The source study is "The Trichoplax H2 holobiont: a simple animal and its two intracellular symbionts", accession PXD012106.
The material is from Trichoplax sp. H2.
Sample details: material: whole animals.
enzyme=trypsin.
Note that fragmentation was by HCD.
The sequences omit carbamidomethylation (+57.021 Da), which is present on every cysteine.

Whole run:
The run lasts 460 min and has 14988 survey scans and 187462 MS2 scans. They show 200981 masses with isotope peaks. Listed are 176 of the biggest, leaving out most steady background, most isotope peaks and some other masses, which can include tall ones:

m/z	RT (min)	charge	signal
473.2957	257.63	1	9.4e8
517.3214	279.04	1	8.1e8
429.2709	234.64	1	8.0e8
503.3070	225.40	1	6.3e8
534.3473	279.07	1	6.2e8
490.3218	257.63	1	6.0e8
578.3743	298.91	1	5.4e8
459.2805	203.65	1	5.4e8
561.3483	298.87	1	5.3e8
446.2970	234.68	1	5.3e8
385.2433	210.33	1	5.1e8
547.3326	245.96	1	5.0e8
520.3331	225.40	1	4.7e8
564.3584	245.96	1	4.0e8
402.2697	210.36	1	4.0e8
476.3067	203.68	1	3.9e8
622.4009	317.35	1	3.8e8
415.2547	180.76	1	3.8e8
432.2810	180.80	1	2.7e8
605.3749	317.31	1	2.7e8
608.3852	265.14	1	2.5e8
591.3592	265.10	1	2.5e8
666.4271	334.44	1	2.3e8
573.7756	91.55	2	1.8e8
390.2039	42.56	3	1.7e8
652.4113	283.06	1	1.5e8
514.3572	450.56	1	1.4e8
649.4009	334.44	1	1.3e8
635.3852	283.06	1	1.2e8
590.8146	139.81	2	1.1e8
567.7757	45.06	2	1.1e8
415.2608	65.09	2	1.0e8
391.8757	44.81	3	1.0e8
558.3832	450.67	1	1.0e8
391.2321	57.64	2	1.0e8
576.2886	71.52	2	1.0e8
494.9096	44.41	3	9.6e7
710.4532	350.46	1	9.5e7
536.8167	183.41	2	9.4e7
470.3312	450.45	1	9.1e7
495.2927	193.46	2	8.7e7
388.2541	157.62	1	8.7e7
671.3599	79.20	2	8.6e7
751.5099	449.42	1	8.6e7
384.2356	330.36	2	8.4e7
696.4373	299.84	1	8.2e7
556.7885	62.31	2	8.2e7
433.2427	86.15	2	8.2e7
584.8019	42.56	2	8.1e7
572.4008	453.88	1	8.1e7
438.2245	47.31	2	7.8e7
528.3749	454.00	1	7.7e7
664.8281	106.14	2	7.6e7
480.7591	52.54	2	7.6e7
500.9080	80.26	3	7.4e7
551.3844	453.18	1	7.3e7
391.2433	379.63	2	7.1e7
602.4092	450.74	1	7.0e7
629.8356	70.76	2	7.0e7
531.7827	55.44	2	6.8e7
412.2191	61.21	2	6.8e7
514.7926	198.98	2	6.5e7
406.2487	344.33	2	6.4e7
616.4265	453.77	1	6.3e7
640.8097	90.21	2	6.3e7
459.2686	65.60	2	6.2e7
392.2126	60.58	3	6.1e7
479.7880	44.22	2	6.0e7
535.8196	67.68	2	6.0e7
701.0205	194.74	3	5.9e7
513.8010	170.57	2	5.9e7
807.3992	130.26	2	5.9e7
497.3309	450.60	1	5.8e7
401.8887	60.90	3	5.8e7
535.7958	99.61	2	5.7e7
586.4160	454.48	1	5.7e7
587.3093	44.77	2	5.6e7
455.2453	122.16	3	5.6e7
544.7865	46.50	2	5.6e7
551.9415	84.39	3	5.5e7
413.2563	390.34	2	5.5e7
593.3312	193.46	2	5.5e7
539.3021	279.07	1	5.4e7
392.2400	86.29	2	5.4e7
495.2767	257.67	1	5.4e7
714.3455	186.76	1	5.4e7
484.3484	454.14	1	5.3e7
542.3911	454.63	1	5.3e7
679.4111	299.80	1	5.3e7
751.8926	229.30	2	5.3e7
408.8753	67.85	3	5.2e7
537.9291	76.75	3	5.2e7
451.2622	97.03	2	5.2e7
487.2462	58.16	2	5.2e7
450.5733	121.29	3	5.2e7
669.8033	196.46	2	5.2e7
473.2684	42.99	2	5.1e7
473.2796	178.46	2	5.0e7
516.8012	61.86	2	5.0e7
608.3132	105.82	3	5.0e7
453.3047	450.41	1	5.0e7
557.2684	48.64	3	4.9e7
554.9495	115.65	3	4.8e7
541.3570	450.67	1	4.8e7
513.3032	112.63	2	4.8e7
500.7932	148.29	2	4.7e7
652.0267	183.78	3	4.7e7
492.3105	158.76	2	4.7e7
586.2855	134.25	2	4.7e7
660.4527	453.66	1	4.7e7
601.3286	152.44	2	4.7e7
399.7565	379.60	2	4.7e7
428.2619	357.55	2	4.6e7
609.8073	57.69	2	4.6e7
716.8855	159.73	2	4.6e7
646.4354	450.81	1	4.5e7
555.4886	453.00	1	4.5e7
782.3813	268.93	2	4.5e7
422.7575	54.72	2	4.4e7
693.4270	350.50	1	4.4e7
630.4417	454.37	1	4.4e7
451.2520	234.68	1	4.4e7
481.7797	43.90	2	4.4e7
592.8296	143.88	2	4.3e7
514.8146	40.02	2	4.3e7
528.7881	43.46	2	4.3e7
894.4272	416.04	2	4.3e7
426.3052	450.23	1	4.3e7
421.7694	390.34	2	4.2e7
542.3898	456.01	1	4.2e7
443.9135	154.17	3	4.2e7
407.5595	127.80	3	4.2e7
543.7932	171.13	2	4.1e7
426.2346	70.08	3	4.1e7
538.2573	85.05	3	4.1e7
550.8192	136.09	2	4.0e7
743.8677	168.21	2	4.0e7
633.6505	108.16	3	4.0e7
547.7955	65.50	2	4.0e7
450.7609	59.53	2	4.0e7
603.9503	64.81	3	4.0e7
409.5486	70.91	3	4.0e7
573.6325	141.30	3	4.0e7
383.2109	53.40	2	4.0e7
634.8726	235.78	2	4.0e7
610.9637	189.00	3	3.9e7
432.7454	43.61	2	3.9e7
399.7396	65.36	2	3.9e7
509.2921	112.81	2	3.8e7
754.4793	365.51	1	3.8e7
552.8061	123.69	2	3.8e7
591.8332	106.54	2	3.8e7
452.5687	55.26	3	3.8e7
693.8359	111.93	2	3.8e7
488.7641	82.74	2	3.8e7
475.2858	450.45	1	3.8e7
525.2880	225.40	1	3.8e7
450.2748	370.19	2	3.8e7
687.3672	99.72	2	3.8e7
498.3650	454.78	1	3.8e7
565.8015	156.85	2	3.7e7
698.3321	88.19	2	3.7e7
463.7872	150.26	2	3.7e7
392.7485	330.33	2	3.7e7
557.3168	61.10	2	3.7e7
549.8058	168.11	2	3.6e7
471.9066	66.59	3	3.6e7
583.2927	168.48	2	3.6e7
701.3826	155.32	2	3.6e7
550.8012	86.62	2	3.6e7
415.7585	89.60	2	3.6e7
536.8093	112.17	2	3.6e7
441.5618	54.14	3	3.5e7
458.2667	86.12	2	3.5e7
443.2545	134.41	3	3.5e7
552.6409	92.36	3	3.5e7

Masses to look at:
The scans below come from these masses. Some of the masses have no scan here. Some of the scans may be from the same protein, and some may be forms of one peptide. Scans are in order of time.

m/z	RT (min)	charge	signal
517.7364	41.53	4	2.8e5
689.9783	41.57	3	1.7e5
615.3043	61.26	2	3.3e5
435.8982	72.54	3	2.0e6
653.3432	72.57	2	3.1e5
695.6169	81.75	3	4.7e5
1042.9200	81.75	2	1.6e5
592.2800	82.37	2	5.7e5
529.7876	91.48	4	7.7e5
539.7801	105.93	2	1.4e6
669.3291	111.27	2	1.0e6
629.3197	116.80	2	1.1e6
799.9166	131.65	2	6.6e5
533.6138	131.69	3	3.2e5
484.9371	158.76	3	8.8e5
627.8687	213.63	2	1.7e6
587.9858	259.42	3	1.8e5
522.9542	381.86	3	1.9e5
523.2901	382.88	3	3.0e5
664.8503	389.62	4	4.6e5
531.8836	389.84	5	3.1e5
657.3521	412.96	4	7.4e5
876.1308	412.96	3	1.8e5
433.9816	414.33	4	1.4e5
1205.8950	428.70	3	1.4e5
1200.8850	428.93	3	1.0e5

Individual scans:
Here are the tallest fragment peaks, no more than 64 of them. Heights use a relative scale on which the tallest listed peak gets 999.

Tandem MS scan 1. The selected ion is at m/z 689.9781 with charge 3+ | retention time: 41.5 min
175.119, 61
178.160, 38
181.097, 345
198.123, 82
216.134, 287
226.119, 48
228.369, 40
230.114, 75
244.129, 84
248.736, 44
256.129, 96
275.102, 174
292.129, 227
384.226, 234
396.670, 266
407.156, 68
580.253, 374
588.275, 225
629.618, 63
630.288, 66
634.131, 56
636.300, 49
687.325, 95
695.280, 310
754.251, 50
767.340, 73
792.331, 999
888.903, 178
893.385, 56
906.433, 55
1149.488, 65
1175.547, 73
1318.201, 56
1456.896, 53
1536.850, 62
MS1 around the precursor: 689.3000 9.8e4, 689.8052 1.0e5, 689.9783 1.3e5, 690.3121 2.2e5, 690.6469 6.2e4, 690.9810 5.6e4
Sequence: YQDKCPTPASKPDGTSCR 99%
From: ADAM10 endopeptidase (TRIADDRAFT_19354, B3RJM6, Trichoplax adhaerens)
Peak assignments: 792.33 [b6], 580.25 [y5], 695.28 [b5], 216.13 [int(SK)], 396.67 [b6++], 384.23 [int(PASK)], 292.13 [b2], 588.28 [y11++], 888.90 [y16++], 275.10 [b2-NH3], 256.13 [int(PAS)], 687.33 [b12++], 244.13 [int(DK)], 198.12 [int(SK-H2O)], 1175.55 [y11], 767.34 [y14++], 407.16 [b3], 630.29 [b11-NH3++], 175.12 [y1], 893.39 [b7]

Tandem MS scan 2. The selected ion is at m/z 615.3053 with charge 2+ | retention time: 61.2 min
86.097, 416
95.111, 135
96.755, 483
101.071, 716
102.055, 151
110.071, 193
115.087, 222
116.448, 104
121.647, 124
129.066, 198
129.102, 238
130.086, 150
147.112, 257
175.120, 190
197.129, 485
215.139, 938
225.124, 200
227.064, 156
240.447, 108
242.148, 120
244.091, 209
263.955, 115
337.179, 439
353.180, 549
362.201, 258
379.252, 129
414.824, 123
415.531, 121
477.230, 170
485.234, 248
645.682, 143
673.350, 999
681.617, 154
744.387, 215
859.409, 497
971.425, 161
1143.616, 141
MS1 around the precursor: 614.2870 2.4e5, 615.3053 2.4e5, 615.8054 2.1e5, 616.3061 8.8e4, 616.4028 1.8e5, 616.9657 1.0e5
Sequence: EIQDAPVDNTK 99%
From: PWI domain-containing protein (TRIADDRAFT_61221, B3SAD4, Trichoplax adhaerens)
Peak assignments: 673.35 [y6], 215.14 [a2], 101.07 [Imm-Q], 353.18 [b3-H2O], 859.41 [y8], 197.13 [int(PV)], 337.18 [y6++], 86.10 [Imm-L/I], 362.20 [y3], 147.11 [y1], 485.23 [y9-H2O++], 129.10 [y1-H2O], 744.39 [y7], 244.09 [int(QD)], 225.12 [b2-H2O], 477.23 [y4], 102.06 [a1], 130.09 [y1-NH3], 242.15 [int(IQ)]

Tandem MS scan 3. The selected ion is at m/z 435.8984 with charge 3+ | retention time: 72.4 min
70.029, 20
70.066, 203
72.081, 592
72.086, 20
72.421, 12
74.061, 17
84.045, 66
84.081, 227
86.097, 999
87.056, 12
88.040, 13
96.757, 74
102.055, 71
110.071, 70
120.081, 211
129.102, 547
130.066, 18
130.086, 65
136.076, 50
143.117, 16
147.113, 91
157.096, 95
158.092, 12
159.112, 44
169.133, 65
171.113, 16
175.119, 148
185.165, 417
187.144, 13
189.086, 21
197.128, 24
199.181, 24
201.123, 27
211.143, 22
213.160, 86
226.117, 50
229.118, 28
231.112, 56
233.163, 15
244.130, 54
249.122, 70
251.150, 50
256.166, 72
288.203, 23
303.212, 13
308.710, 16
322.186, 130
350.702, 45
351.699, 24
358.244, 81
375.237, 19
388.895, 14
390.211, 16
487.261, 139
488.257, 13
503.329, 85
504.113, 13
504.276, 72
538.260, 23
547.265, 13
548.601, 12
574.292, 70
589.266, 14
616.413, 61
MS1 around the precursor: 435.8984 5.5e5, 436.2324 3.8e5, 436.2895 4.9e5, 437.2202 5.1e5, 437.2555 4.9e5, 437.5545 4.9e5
Sequence: LVEFDKSPNTR 99%
From: Peripheral plasma membrane protein CASK-like (TRIADDRAFT_55243, B3RUD3, Trichoplax adhaerens)
Peak assignments: 86.10 [Imm-L/I], 72.08 [Imm-V], 185.17 [a2], 84.08 [Imm-K-NH3], 120.08 [Imm-F], 70.07 [Imm-P], 175.12 [y1], 487.26 [y4], 213.16 [b2], 102.06 [Imm-E], 574.29 [y5], 84.05 [Imm-E-H2O], 244.13 [y4++], 229.12 [int(VE)], 201.12 [int(VE-CO)], 351.70 [y6++], 538.26 [y9-H2O++], 74.06 [Imm-T], 390.21 [y3], 88.04 [Imm-D], 547.27 [y9++], 158.09 [y1-NH3], 87.06 [Imm-N]

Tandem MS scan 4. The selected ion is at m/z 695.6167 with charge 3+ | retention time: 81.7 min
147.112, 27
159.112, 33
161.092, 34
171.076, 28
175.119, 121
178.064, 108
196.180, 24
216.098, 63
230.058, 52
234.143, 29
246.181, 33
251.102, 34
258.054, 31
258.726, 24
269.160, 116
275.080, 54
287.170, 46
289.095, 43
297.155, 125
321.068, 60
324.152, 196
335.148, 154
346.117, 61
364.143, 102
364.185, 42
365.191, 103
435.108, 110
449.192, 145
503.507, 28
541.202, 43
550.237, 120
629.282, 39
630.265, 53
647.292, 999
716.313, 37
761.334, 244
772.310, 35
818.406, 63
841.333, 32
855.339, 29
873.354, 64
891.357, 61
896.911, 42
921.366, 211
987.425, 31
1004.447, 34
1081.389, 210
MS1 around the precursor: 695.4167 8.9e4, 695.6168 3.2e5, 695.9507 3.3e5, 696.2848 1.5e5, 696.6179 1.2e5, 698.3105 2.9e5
Sequence: AGSVCGQSSGICCNPTNCR 99%
From: ADAM10 endopeptidase (TRIADDRAFT_19354, B3RJM6, Trichoplax adhaerens)
Peak assignments: 647.29 [y5], 761.33 [y6], 921.37 [y7], 1081.39 [y8], 324.15 [y5++], 335.15 [y2], 449.19 [y3], 297.16 [b4-H2O], 175.12 [y1], 550.24 [y4], 435.11 [int(CCN)], 873.35 [b10-H2O], 216.10 [b3], 346.12 [int(CGQ)], 891.36 [b10], 321.07 [int(CC)], 275.08 [int(CN)], 630.27 [y5-NH3], 541.20 [y8++], 629.28 [y5-H2O], 1004.45 [b11], 987.43 [b11-NH3]

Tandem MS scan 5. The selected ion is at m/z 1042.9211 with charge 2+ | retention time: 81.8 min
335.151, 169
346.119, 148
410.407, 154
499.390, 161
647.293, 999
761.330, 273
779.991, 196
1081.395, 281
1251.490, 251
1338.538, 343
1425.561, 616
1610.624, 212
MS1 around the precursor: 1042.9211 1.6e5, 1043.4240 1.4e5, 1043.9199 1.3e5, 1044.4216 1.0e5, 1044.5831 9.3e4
The same neutral mass as scan 4, in a different charge state and at about the same time. Shared peaks include scan 4's y2, y5, y6 and y8.
Sequence: AGSVCGQSSGICCNPTNCR 90%
From: ADAM10 endopeptidase (TRIADDRAFT_19354, B3RJM6, Trichoplax adhaerens)
Peak assignments: 647.29 [y5], 1425.56 [y12], 1338.54 [y11], 1081.40 [y8], 761.33 [y6], 1251.49 [y10], 1610.62 [y14], 335.15 [y2], 346.12 [int(CGQ)]

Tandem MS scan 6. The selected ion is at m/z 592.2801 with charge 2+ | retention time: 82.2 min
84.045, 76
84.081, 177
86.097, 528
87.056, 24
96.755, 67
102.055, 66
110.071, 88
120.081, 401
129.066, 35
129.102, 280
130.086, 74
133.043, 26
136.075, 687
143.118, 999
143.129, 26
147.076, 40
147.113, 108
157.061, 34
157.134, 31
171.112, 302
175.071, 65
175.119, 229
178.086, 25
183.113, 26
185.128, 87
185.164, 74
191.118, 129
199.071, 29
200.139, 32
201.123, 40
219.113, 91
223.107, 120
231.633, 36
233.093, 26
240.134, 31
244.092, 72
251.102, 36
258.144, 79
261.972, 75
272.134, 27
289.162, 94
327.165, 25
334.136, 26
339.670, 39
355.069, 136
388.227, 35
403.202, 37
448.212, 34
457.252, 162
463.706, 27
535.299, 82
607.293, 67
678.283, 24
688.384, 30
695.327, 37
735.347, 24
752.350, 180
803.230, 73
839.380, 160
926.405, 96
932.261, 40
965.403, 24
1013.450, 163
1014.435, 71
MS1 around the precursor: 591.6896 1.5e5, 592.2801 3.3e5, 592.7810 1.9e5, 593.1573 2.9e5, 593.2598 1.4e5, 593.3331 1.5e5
Sequence: GISSSGCFVNR 99%
From: ADAM10 endopeptidase (TRIADDRAFT_19354, B3RJM6, Trichoplax adhaerens)
Peak assignments: 143.12 [a2], 86.10 [Imm-L/I], 120.08 [Imm-F], 171.11 [b2], 175.12 [y1], 752.35 [y6], 1013.45 [y9], 839.38 [y7], 926.41 [y8], 289.16 [y2], 535.30 [y4], 258.14 [b3], 175.07 [int(SS)], 201.12 [int(IS)], 147.08 [int(SS-CO)], 695.33 [y5], 388.23 [y3], 157.06 [int(SS-H2O)], 240.13 [b3-H2O], 272.13 [y2-NH3], 463.71 [y8++], 133.04 [Imm-C(cam)], 183.11 [int(IS-H2O)], 327.17 [b4-H2O], 87.06 [Imm-N]

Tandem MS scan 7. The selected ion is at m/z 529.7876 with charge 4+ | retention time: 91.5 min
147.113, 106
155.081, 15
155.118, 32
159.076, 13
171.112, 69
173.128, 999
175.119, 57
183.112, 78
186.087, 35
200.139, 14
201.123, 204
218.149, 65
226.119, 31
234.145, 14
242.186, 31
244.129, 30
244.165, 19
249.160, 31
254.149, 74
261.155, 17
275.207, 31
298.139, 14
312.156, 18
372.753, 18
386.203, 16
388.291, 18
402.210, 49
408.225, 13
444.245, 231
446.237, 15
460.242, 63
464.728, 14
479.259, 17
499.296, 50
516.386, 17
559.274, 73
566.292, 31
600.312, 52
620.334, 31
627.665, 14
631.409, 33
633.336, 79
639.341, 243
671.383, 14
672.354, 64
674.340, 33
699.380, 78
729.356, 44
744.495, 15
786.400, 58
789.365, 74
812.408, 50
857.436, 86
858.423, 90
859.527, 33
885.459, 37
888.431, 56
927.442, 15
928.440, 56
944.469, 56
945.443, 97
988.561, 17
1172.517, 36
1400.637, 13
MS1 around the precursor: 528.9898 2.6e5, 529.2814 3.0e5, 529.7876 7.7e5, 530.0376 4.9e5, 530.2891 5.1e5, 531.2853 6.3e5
Sequence: SIGSTRPTVNDEDLDKLKK 99%
From: vesicle-fusing ATPase (TRIADDRAFT_63201, B3RJ28, Trichoplax adhaerens)
Peak assignments: 173.13 [a2], 639.34 [y17+++], 201.12 [b2], 147.11 [y1], 183.11 [b2-H2O], 699.38 [b7], 171.11 [int(IG)], 600.31 [y10-H2O++], 402.21 [int(GSTR)], 631.41 [y5], 859.53 [y7], 620.33 [y16+++], 242.19 [int(KL)], 275.21 [y2], 244.13 [int(DK)], 372.75 [y6++], 388.29 [y3], 988.56 [y8], 516.39 [y4], 744.50 [y6], 671.38 [a7]
Apparently also in the isolation window: LSANIDPEAK/2 at m/z 529.28, with 218.15 [y2], 386.20 [b4], 444.25 [y4], 559.27 [y5], 672.35 [y6], 786.40 [y7], 857.44 [y8], 944.47 [y9]

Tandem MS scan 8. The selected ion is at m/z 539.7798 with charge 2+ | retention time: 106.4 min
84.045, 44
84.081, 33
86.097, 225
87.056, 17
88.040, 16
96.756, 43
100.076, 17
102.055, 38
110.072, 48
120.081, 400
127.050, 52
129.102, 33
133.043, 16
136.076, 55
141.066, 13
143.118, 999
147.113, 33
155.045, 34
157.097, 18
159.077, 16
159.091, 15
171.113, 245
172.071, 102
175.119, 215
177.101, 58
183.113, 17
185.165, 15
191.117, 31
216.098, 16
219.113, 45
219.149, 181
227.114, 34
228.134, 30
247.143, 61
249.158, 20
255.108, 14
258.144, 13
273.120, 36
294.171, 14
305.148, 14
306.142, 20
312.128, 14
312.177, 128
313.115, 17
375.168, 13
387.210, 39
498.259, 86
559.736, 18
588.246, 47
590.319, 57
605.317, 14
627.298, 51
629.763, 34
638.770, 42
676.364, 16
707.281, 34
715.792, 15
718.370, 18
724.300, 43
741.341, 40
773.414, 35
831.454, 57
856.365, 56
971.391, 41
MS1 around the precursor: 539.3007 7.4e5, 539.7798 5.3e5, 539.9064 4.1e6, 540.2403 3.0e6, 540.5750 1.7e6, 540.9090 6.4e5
Sequence: FASPAIDTTR 98%
From: Peripheral plasma membrane protein CASK-like (TRIADDRAFT_55243, B3RUD3, Trichoplax adhaerens)
Peak assignments: 120.08 [Imm-F], 86.10 [Imm-L/I], 175.12 [y1], 219.11 [b2], 387.21 [y7++], 773.41 [y7], 191.12 [a2], 306.14 [b3], 676.36 [y6], 88.04 [Imm-D]
Apparently also in the isolation window: AVGNTGFDDNEWHR/3 at m/z 539.91, with 171.11 [b2], 228.13 [b3], 312.18 [y2], 498.26 [y3], 627.30 [y4], 741.34 [y5], 856.37 [y6], 971.39 [y7]

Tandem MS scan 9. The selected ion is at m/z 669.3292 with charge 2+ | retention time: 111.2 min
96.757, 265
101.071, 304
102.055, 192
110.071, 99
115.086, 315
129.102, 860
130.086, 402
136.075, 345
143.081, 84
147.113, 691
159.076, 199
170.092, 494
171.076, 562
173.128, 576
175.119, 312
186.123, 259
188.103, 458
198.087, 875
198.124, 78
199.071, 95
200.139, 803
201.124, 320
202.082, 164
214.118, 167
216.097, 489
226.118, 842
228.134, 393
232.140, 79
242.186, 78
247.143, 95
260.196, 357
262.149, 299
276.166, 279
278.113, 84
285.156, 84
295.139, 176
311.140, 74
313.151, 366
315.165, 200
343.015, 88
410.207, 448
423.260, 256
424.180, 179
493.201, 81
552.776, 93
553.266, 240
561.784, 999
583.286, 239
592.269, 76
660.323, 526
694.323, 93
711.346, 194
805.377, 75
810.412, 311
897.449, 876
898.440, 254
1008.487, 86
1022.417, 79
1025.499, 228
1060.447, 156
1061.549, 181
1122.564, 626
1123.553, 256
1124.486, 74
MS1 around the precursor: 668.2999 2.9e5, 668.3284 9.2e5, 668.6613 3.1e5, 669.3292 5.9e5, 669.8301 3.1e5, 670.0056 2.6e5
Sequence: QSPQSVQCYLK 99%
From: Peripheral plasma membrane protein CASK-like (TRIADDRAFT_55243, B3RUD3, Trichoplax adhaerens)
Peak assignments: 561.78 [y9++], 897.45 [y7], 198.09 [b2-H2O], 129.10 [y1-H2O], 226.12 [int(PQ)], 200.14 [int(VQ-CO)], 147.11 [y1], 1122.56 [y9], 660.32 [precursor-H2O++], 216.10 [b2], 188.10 [a2], 130.09 [y1-NH3], 228.13 [int(VQ)], 313.15 [b3], 260.20 [y2], 136.08 [Imm-Y], 810.41 [y6], 101.07 [a1], 423.26 [y3], 553.27 [y9-NH3++], 583.29 [y4], 1025.50 [y8], 315.17 [int(QSV)], 711.35 [y5], 424.18 [b4-NH3], 295.14 [b3-H2O], 1060.45 [b9-H2O], 199.07 [b2-NH3], 694.32 [y5-NH3], 552.78 [y9-H2O++], 1008.49 [y8-NH3], 285.16 [a3], 242.19 [y2-H2O], 198.12 [int(PQ-CO)]

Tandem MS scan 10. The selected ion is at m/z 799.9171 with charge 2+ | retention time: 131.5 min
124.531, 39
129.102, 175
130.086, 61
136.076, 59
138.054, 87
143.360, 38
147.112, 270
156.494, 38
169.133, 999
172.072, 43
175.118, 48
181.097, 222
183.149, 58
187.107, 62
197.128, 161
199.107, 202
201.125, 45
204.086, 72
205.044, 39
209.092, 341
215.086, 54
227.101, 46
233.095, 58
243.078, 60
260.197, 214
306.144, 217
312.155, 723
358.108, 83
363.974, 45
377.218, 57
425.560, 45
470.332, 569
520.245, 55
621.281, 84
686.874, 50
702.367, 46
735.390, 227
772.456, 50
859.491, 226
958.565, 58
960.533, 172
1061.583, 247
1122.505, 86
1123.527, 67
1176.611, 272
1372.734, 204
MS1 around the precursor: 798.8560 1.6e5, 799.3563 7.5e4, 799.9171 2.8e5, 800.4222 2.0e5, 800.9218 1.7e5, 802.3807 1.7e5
Sequence: EPPVDTTSSSQPIIK 99%
From: PWI domain-containing protein (TRIADDRAFT_61221, B3SAD4, Trichoplax adhaerens)
Peak assignments: 169.13 [int(PV-CO)], 312.16 [int(PVD)], 470.33 [y4], 209.09 [b2-H2O], 1176.61 [y11], 147.11 [y1], 1061.58 [y10], 735.39 [y14++], 859.49 [y8], 306.14 [b3-H2O], 260.20 [y2], 1372.73 [y13], 199.11 [a2], 129.10 [y1-H2O], 960.53 [y9], 197.13 [int(PV)], 621.28 [b6-H2O], 130.09 [y1-NH3], 520.25 [b5-H2O], 686.87 [y13++], 772.46 [y7], 227.10 [b2]

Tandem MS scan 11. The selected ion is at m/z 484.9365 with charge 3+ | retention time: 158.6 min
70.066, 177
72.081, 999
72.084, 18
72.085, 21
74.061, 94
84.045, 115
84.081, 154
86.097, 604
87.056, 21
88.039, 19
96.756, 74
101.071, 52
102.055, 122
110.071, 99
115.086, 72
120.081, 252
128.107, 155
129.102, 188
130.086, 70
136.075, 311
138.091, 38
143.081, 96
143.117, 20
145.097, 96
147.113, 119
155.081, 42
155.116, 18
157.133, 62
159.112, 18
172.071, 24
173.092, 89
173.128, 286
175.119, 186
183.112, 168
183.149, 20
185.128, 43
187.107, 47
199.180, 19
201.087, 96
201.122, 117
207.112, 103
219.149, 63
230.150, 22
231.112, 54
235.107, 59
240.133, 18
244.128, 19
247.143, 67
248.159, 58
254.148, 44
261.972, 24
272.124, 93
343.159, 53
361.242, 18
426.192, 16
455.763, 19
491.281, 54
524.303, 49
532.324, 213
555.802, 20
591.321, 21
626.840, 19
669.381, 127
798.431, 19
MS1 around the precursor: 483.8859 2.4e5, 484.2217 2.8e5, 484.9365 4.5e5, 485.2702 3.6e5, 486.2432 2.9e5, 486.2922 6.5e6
Sequence: VTAAEALQHPFIR 99%
From: Peripheral plasma membrane protein CASK-like (TRIADDRAFT_55243, B3RUD3, Trichoplax adhaerens)
Peak assignments: 72.08 [Imm-V], 86.10 [Imm-L/I], 173.13 [a2], 120.08 [Imm-F], 532.32 [y4], 175.12 [y1], 70.07 [Imm-P], 183.11 [b2-H2O], 669.38 [y5], 102.06 [Imm-E], 201.12 [b2], 84.05 [Imm-E-H2O], 110.07 [Imm-H], 143.08 [int(AA)], 201.09 [int(AE)], 145.10 [int(TA-CO)], 74.06 [Imm-T], 272.12 [int(AAE)], 173.09 [int(TA)], 115.09 [int(AA-CO)], 157.13 [int(AL-CO)], 491.28 [y8++], 343.16 [int(AAEA)], 101.07 [Imm-Q], 254.15 [b3-H2O], 185.13 [int(AL)], 155.08 [int(TA-H2O)], 591.32 [y10++], 555.80 [y9++], 626.84 [y11++], 244.13 [int(TAA)], 455.76 [y7++]

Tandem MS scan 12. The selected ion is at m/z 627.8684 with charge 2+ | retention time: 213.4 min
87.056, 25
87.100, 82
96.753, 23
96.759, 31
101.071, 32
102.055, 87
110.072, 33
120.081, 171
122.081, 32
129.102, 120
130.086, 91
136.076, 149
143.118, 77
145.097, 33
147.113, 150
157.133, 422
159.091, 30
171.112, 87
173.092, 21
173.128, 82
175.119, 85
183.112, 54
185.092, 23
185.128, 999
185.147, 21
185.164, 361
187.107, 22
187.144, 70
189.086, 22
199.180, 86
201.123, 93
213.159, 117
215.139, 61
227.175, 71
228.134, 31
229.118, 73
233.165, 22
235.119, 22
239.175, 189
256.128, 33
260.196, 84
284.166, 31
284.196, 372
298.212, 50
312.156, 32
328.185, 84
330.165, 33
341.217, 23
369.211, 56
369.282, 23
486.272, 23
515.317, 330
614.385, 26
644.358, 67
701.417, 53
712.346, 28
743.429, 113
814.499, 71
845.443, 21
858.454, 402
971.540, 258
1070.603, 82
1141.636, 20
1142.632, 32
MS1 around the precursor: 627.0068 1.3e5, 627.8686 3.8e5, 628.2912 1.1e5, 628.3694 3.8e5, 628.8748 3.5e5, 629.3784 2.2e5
Sequence: IAVIDVEPSALK 99%
From: Peripheral plasma membrane protein CASK-like (TRIADDRAFT_55243, B3RUD3, Trichoplax adhaerens)
Peak assignments: 185.13 [b2], 157.13 [a2], 858.45 [y8], 284.20 [b3], 185.16 [int(VI-CO)], 515.32 [y5], 971.54 [y9], 147.11 [y1], 129.10 [y1-H2O], 213.16 [int(VI)], 743.43 [y7], 201.12 [int(ID-CO)], 130.09 [y1-NH3], 102.06 [Imm-E], 171.11 [int(AV)], 260.20 [y2], 328.19 [int(VID)], 1070.60 [y10], 143.12 [int(AV-CO)], 229.12 [int(ID)], 644.36 [y6], 369.21 [int(PSAL)], 256.13 [int(PSA)], 185.09 [int(PS)], 486.27 [y9++], 1141.64 [y11]

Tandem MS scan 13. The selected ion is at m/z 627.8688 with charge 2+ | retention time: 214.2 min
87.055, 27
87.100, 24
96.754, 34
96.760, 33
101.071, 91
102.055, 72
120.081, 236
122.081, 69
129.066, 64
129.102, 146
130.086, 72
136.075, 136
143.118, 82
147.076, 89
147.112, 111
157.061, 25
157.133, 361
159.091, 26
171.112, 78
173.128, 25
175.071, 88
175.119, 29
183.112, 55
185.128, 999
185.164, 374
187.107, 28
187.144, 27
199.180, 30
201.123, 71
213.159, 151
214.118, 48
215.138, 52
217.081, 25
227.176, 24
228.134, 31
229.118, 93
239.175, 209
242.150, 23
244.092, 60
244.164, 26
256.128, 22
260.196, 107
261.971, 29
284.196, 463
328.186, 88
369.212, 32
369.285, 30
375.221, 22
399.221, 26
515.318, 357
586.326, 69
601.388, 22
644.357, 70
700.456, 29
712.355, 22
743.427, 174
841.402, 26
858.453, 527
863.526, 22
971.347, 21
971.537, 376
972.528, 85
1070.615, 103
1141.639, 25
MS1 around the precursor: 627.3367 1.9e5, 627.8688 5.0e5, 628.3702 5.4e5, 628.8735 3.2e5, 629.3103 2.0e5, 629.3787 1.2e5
Same precursor as scan 12. Recurring here: that scan's y2, y5, y6, y7, y8, y9, y10 and y11.
Sequence: IAVIDVEPSALK 99%
From: Peripheral plasma membrane protein CASK-like (TRIADDRAFT_55243, B3RUD3, Trichoplax adhaerens)
Peak assignments: 185.13 [b2], 858.45 [y8], 284.20 [b3], 971.54 [y9], 185.16 [int(VI-CO)], 157.13 [a2], 515.32 [y5], 743.43 [y7], 213.16 [int(VI)], 129.10 [y1-H2O], 147.11 [y1], 260.20 [y2], 1070.62 [y10], 229.12 [int(ID)], 328.19 [int(VID)], 143.12 [int(AV-CO)], 171.11 [int(AV)], 130.09 [y1-NH3], 102.06 [Imm-E], 201.12 [int(ID-CO)], 644.36 [y6], 369.21 [int(PSAL)], 399.22 [int(AVID)], 1141.64 [y11], 256.13 [int(PSA)]

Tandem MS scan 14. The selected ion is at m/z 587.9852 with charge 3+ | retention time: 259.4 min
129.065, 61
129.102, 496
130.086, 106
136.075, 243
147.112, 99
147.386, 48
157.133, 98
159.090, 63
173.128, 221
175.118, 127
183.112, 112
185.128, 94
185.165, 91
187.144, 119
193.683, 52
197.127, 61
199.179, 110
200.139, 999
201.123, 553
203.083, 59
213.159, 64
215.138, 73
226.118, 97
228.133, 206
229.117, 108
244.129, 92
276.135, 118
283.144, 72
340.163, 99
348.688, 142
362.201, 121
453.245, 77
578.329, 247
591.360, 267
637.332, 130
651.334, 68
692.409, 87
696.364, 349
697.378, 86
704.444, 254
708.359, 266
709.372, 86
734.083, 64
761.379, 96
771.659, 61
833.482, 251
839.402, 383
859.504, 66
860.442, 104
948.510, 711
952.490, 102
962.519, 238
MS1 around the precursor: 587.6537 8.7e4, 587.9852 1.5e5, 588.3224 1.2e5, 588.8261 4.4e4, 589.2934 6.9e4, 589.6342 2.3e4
Sequence: DIKPQNILMAFQNTK via the M+1 peak 99%
From: Peripheral plasma membrane protein CASK-like (TRIADDRAFT_55243, B3RUD3, Trichoplax adhaerens)
Peak assignments: 201.12 [a2], 129.10 [y1-H2O], 839.40 [y7], 696.36 [b6], 708.36 [y6], 348.69 [b6++], 637.33 [y5], 362.20 [y3], 229.12 [b2], 130.09 [y1-NH3], 952.49 [y8], 147.11 [y1], 453.25 [int(PQNI)]

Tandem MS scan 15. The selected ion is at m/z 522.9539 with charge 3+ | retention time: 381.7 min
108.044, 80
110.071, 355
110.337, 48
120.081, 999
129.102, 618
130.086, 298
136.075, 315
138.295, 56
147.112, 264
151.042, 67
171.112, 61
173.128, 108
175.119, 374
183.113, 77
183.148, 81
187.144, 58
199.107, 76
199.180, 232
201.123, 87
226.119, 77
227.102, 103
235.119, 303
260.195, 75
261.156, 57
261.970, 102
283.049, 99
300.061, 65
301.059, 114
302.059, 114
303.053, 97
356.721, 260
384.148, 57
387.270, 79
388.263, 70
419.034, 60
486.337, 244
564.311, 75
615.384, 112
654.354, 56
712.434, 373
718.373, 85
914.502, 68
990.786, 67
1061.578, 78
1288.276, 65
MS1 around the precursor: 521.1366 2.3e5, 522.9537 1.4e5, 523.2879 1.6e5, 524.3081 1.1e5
Sequence: IGTPHFMAPEVVLR 99%
From: Peripheral plasma membrane protein CASK-like (TRIADDRAFT_55243, B3RUD3, Trichoplax adhaerens)
Peak assignments: 120.08 [Imm-F], 175.12 [y1], 712.43 [y6], 110.07 [Imm-H], 235.12 [int(PH)], 356.72 [y6++], 486.34 [y4], 615.38 [y5], 227.10 [int(PE)], 718.37 [y13-H2O++], 387.27 [y3], 1061.58 [y9], 199.11 [int(TP)], 914.50 [y8], 171.11 [b2]

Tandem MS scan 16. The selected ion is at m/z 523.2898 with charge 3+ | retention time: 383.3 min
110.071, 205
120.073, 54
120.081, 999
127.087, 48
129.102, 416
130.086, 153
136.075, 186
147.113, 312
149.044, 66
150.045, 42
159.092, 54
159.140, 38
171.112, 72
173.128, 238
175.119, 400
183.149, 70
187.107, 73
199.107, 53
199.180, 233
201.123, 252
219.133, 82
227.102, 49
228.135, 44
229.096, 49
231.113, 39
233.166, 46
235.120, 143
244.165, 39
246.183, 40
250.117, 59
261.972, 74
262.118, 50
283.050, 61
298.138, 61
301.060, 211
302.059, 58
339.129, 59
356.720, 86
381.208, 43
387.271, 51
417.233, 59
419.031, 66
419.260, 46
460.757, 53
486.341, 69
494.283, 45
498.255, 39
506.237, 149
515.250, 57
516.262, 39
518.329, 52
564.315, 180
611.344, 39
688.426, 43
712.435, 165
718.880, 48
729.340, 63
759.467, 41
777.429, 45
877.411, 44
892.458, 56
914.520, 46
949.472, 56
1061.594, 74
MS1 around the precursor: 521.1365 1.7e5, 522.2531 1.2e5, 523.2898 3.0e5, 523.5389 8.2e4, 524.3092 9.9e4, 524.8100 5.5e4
Sequence: IGTPHFMAPEVVLR via the M+1 peak 99%
From: Peripheral plasma membrane protein CASK-like (TRIADDRAFT_55243, B3RUD3, Trichoplax adhaerens)
Peak assignments: 120.08 [Imm-F], 175.12 [y1], 110.07 [Imm-H], 712.44 [y6], 356.72 [y6++], 1061.59 [y9], 171.11 [b2], 486.34 [y4], 298.14 [int(APE)], 387.27 [y3], 718.88 [y13-NH3++], 914.52 [y8], 244.17 [a3]

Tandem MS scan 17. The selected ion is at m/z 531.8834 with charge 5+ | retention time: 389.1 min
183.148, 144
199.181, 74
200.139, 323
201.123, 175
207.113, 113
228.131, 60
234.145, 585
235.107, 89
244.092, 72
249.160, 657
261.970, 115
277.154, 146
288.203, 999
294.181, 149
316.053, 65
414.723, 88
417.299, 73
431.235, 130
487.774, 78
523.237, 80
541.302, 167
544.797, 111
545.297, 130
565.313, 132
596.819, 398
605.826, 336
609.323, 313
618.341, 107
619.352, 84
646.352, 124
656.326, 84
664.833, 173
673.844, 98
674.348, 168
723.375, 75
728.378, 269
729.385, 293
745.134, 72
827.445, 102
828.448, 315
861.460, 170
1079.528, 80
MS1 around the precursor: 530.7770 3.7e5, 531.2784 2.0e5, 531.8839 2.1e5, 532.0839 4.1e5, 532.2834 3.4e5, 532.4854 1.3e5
Sequence: IYDKLHEPLTVEENIDKGDVISK 90%
From: Peripheral plasma membrane protein CASK-like (TRIADDRAFT_55243, B3RUD3, Trichoplax adhaerens)
Peak assignments: 249.16 [a2], 234.15 [y2], 596.82 [b10-H2O++], 605.83 [b10++], 200.14 [int(NI-CO)], 609.32 [y11++], 201.12 [int(TV)], 664.83 [y12-H2O++], 861.46 [y8], 277.15 [b2], 431.24 [y8++], 545.30 [y10++ iso1], 646.35 [b11-H2O++], 544.80 [y10++], 618.34 [y6], 673.84 [y12++], 487.77 [y9++], 723.38 [y13++], 244.09 [int(EN)], 228.13 [int(NI)]

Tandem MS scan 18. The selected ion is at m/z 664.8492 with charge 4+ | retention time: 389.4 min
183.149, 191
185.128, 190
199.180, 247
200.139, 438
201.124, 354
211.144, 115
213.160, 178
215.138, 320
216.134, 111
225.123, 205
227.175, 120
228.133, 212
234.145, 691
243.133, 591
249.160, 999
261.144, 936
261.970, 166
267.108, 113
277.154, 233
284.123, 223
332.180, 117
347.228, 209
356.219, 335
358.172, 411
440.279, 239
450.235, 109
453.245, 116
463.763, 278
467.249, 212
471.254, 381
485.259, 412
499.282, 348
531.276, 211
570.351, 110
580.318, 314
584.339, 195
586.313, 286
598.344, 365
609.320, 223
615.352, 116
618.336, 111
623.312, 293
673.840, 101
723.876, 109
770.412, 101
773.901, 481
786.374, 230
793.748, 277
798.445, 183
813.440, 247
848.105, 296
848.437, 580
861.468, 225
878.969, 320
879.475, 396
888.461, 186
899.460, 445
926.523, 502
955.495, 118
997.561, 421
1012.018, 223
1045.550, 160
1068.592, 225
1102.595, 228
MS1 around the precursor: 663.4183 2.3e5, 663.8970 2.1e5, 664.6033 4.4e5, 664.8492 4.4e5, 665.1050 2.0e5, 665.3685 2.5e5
Sequence: IYDKLHEPLTVEENIDKGDVISK via the M+1 peak 90%
From: Peripheral plasma membrane protein CASK-like (TRIADDRAFT_55243, B3RUD3, Trichoplax adhaerens)
Peak assignments: 249.16 [a2], 234.15 [y2], 848.44 [y22+++ iso1], 773.90 [y14++], 899.46 [b7], 879.48 [y16++ iso1], 471.25 [int(NIDK)], 215.14 [y4-NH3++], 878.97 [y16++], 848.11 [y22+++], 586.31 [y16+++], 793.75 [y21+++], 277.15 [b2], 861.47 [y8], 1012.02 [y18++], 609.32 [y11++], 347.23 [y3], 615.35 [b5-H2O], 216.13 [y2-H2O], 450.24 [b7++], 673.84 [y12++], 770.41 [b6]

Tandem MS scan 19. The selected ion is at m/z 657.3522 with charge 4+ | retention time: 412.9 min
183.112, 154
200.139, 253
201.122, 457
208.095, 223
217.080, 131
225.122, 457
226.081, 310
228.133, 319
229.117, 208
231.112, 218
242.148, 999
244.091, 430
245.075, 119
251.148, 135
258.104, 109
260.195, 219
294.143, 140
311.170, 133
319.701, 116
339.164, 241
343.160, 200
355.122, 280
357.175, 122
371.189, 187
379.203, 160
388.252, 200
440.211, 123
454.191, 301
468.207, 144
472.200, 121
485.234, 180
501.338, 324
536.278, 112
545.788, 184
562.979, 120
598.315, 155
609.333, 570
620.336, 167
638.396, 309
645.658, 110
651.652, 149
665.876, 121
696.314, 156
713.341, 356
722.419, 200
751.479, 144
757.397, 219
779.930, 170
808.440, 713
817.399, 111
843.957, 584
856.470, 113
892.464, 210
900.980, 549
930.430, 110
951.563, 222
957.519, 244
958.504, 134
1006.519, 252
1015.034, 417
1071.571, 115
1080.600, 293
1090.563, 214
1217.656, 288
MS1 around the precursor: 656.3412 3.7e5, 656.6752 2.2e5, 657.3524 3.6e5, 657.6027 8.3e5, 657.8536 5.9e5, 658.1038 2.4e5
Sequence: LQENLDLNAGDLLHEAEIHLQLK 99%
From: Peripheral plasma membrane protein CASK-like (TRIADDRAFT_55243, B3RUD3, Trichoplax adhaerens)
Peak assignments: 242.15 [b2], 808.44 [y14++], 843.96 [y15++], 609.33 [y10++], 900.98 [y16++], 225.12 [b2-NH3], 201.12 [int(LD-CO)], 244.09 [int(EN)], 1015.03 [y18++], 713.34 [b6], 501.34 [y4], 228.13 [int(NL)], 226.08 [int(EN-H2O)], 638.40 [y5], 1080.60 [y9], 1217.66 [y10], 200.14 [int(NL-CO)], 1006.52 [y18-NH3++], 957.52 [y17++], 339.16 [int(ENL-H2O)], 951.56 [y8], 260.20 [y2], 892.46 [y16-NH3++], 229.12 [int(LD)], 722.42 [y12++], 388.25 [y3], 343.16 [int(NLD)], 371.19 [b3], 485.23 [b4], 779.93 [y13++], 696.31 [b6-NH3], 598.32 [b5], 751.48 [y6], 468.21 [b4-NH3], 251.15 [int(LH)], 357.18 [int(ENL)], 472.20 [int(ENLD)], 665.88 [y11++], 562.98 [y15+++], 319.70 [y5++], 1071.57 [y19++]

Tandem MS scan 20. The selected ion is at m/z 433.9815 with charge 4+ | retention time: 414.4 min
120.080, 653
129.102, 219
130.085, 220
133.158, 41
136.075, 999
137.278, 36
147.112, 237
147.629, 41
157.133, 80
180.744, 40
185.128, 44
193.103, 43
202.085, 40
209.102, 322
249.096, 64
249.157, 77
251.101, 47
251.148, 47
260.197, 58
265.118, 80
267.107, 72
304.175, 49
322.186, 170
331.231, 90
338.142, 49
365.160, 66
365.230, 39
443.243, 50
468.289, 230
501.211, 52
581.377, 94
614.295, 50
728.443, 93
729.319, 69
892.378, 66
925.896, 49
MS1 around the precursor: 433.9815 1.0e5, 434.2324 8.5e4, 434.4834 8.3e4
Sequence: LYEHAIDYFLHAIK 99%
From: vesicle-fusing ATPase (TRIADDRAFT_63201, B3RJ28, Trichoplax adhaerens)
Peak assignments: 136.08 [Imm-Y], 120.08 [Imm-F], 209.10 [int(HA)], 147.11 [y1], 468.29 [y4], 130.09 [y1-NH3], 129.10 [y1-H2O], 322.19 [int(HAI)], 581.38 [y5], 728.44 [y6], 331.23 [y3], 157.13 [int(AI-CO)], 249.16 [a2], 267.11 [int(EH)], 249.10 [int(EH-H2O)], 260.20 [y2], 501.21 [int(YEHA)], 443.24 [y11+++], 614.30 [b5], 251.15 [int(LH)], 185.13 [int(AI)]

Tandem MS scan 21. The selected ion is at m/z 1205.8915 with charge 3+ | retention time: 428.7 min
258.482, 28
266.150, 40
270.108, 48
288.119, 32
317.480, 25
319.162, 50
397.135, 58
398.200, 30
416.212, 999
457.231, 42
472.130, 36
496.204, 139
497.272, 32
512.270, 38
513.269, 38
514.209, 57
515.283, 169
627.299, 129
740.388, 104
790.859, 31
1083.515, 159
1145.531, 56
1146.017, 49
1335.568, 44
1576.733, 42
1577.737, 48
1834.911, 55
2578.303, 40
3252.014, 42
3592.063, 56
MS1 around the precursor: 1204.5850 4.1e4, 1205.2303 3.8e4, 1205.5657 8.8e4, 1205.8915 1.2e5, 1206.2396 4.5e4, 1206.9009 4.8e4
Sequence: DDPSVIIDDLLEPCSPGTLGAIEM[Oxidation]NWMDVPGDK 60% / DDPSVIIDDLLEPCSPGTLGAIEMNWM[Oxidation]DVPGDK 30%
The fragments leave the site open.
From: vesicle-fusing ATPase (TRIADDRAFT_63201, B3RJ28, Trichoplax adhaerens)
Peak assignments, taking the likeliest candidate: 416.21 [y4], 515.28 [y5], 1083.52 [b10], 496.20 [b5-H2O], 627.30 [b6], 740.39 [b7], 397.14 [b4-H2O], 514.21 [b5], 319.16 [y3], 1146.02 [y21++], 270.11 [int(PGD)], 457.23 [int(IIDD)], 497.27 [y5-H2O], 398.20 [y4-H2O]

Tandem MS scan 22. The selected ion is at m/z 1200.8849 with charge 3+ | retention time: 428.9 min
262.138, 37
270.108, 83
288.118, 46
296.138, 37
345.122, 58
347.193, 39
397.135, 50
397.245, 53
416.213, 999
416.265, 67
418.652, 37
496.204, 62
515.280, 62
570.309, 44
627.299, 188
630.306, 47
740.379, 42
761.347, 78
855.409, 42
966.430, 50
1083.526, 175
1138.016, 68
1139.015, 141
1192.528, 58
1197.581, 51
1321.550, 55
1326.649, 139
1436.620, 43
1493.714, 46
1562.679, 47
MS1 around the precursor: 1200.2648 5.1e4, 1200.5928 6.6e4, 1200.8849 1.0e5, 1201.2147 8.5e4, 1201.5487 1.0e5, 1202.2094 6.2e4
Sequence: DDPSVIIDDLLEPCSPGTLGAIEMNWMDVPGDK via the M+1 peak 90%
From: vesicle-fusing ATPase (TRIADDRAFT_63201, B3RJ28, Trichoplax adhaerens)
Peak assignments: 416.21 [y4], 627.30 [b6], 1083.53 [b10], 270.11 [int(PGD)], 761.35 [y7], 1138.02 [y21++], 515.28 [y5], 496.20 [b5-H2O], 345.12 [int(PCS)], 1321.55 [y11], 397.25 [int(PSVI)], 397.14 [b4-H2O], 630.31 [y6], 1562.68 [y14], 740.38 [b7], 855.41 [b8], 262.14 [y2]

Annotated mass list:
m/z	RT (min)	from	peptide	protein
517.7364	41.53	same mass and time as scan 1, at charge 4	YQDKCPTPASKPDGTSCR	ADAM10 endopeptidase (B3RJM6)
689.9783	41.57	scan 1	YQDKCPTPASKPDGTSCR	ADAM10 endopeptidase (B3RJM6)
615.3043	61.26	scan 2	EIQDAPVDNTK	PWI domain-containing protein (B3SAD4)
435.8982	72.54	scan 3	LVEFDKSPNTR	Peripheral plasma membrane protein CASK-like (B3RUD3)
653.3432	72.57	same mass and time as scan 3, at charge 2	LVEFDKSPNTR	Peripheral plasma membrane protein CASK-like (B3RUD3)
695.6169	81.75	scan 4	AGSVCGQSSGICCNPTNCR	ADAM10 endopeptidase (B3RJM6)
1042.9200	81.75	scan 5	AGSVCGQSSGICCNPTNCR	ADAM10 endopeptidase (B3RJM6)
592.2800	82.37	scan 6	GISSSGCFVNR	ADAM10 endopeptidase (B3RJM6)
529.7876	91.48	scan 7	SIGSTRPTVNDEDLDKLKK	vesicle-fusing ATPase (B3RJ28)
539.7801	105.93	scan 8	FASPAIDTTR	Peripheral plasma membrane protein CASK-like (B3RUD3)
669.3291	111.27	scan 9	QSPQSVQCYLK	Peripheral plasma membrane protein CASK-like (B3RUD3)
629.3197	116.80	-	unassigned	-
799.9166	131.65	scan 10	EPPVDTTSSSQPIIK	PWI domain-containing protein (B3SAD4)
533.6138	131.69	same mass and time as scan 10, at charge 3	EPPVDTTSSSQPIIK	PWI domain-containing protein (B3SAD4)
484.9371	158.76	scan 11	VTAAEALQHPFIR	Peripheral plasma membrane protein CASK-like (B3RUD3)
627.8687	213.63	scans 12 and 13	IAVIDVEPSALK	Peripheral plasma membrane protein CASK-like (B3RUD3)
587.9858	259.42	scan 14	DIKPQNILMAFQNTK via the M+1 peak	Peripheral plasma membrane protein CASK-like (B3RUD3)
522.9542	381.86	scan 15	IGTPHFMAPEVVLR	Peripheral plasma membrane protein CASK-like (B3RUD3)
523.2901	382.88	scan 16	IGTPHFMAPEVVLR via the M+1 peak	Peripheral plasma membrane protein CASK-like (B3RUD3)
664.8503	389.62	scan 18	IYDKLHEPLTVEENIDKGDVISK via the M+1 peak	Peripheral plasma membrane protein CASK-like (B3RUD3)
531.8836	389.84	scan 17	IYDKLHEPLTVEENIDKGDVISK	Peripheral plasma membrane protein CASK-like (B3RUD3)
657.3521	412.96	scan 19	LQENLDLNAGDLLHEAEIHLQLK	Peripheral plasma membrane protein CASK-like (B3RUD3)
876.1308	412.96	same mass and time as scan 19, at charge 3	LQENLDLNAGDLLHEAEIHLQLK	Peripheral plasma membrane protein CASK-like (B3RUD3)
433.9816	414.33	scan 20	LYEHAIDYFLHAIK	vesicle-fusing ATPase (B3RJ28)
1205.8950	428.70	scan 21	DDPSVIIDDLLEPCSPGTLGAIEM[Oxidation]NWMDVPGDK (site uncertain)	vesicle-fusing ATPase (B3RJ28)
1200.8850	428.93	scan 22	DDPSVIIDDLLEPCSPGTLGAIEMNWMDVPGDK via the M+1 peak	vesicle-fusing ATPase (B3RJ28)

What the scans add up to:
- Scans 1, 4, 5 and 6: 3 peptides of ADAM10 endopeptidase (TRIADDRAFT_19354, B3RJM6, Trichoplax adhaerens). These scans cover residues 451-461, 511-529 and 556-573 of its 756 residues.
- Scans 2 and 10: 2 peptides of PWI domain-containing protein (TRIADDRAFT_61221, B3SAD4, Trichoplax adhaerens). These scans cover residues 470-495 of its 699 residues.
- Scans 3, 8, 9, 11, 12, 13, 14, 15, 16, 17, 18 and 19: 9 peptides of Peripheral plasma membrane protein CASK-like (TRIADDRAFT_55243, B3RUD3, Trichoplax adhaerens). These scans cover residues 65-87, 158-172, 197-210, 282-294, 398-420, 486-496, 569-579, 724-733 and 794-805 of its 900 residues.
- Scans 7, 20, 21 and 22: 3 peptides of vesicle-fusing ATPase (TRIADDRAFT_63201, B3RJ28, Trichoplax adhaerens). These scans cover residues 31-44, 358-390 and 404-422 of its 431 residues.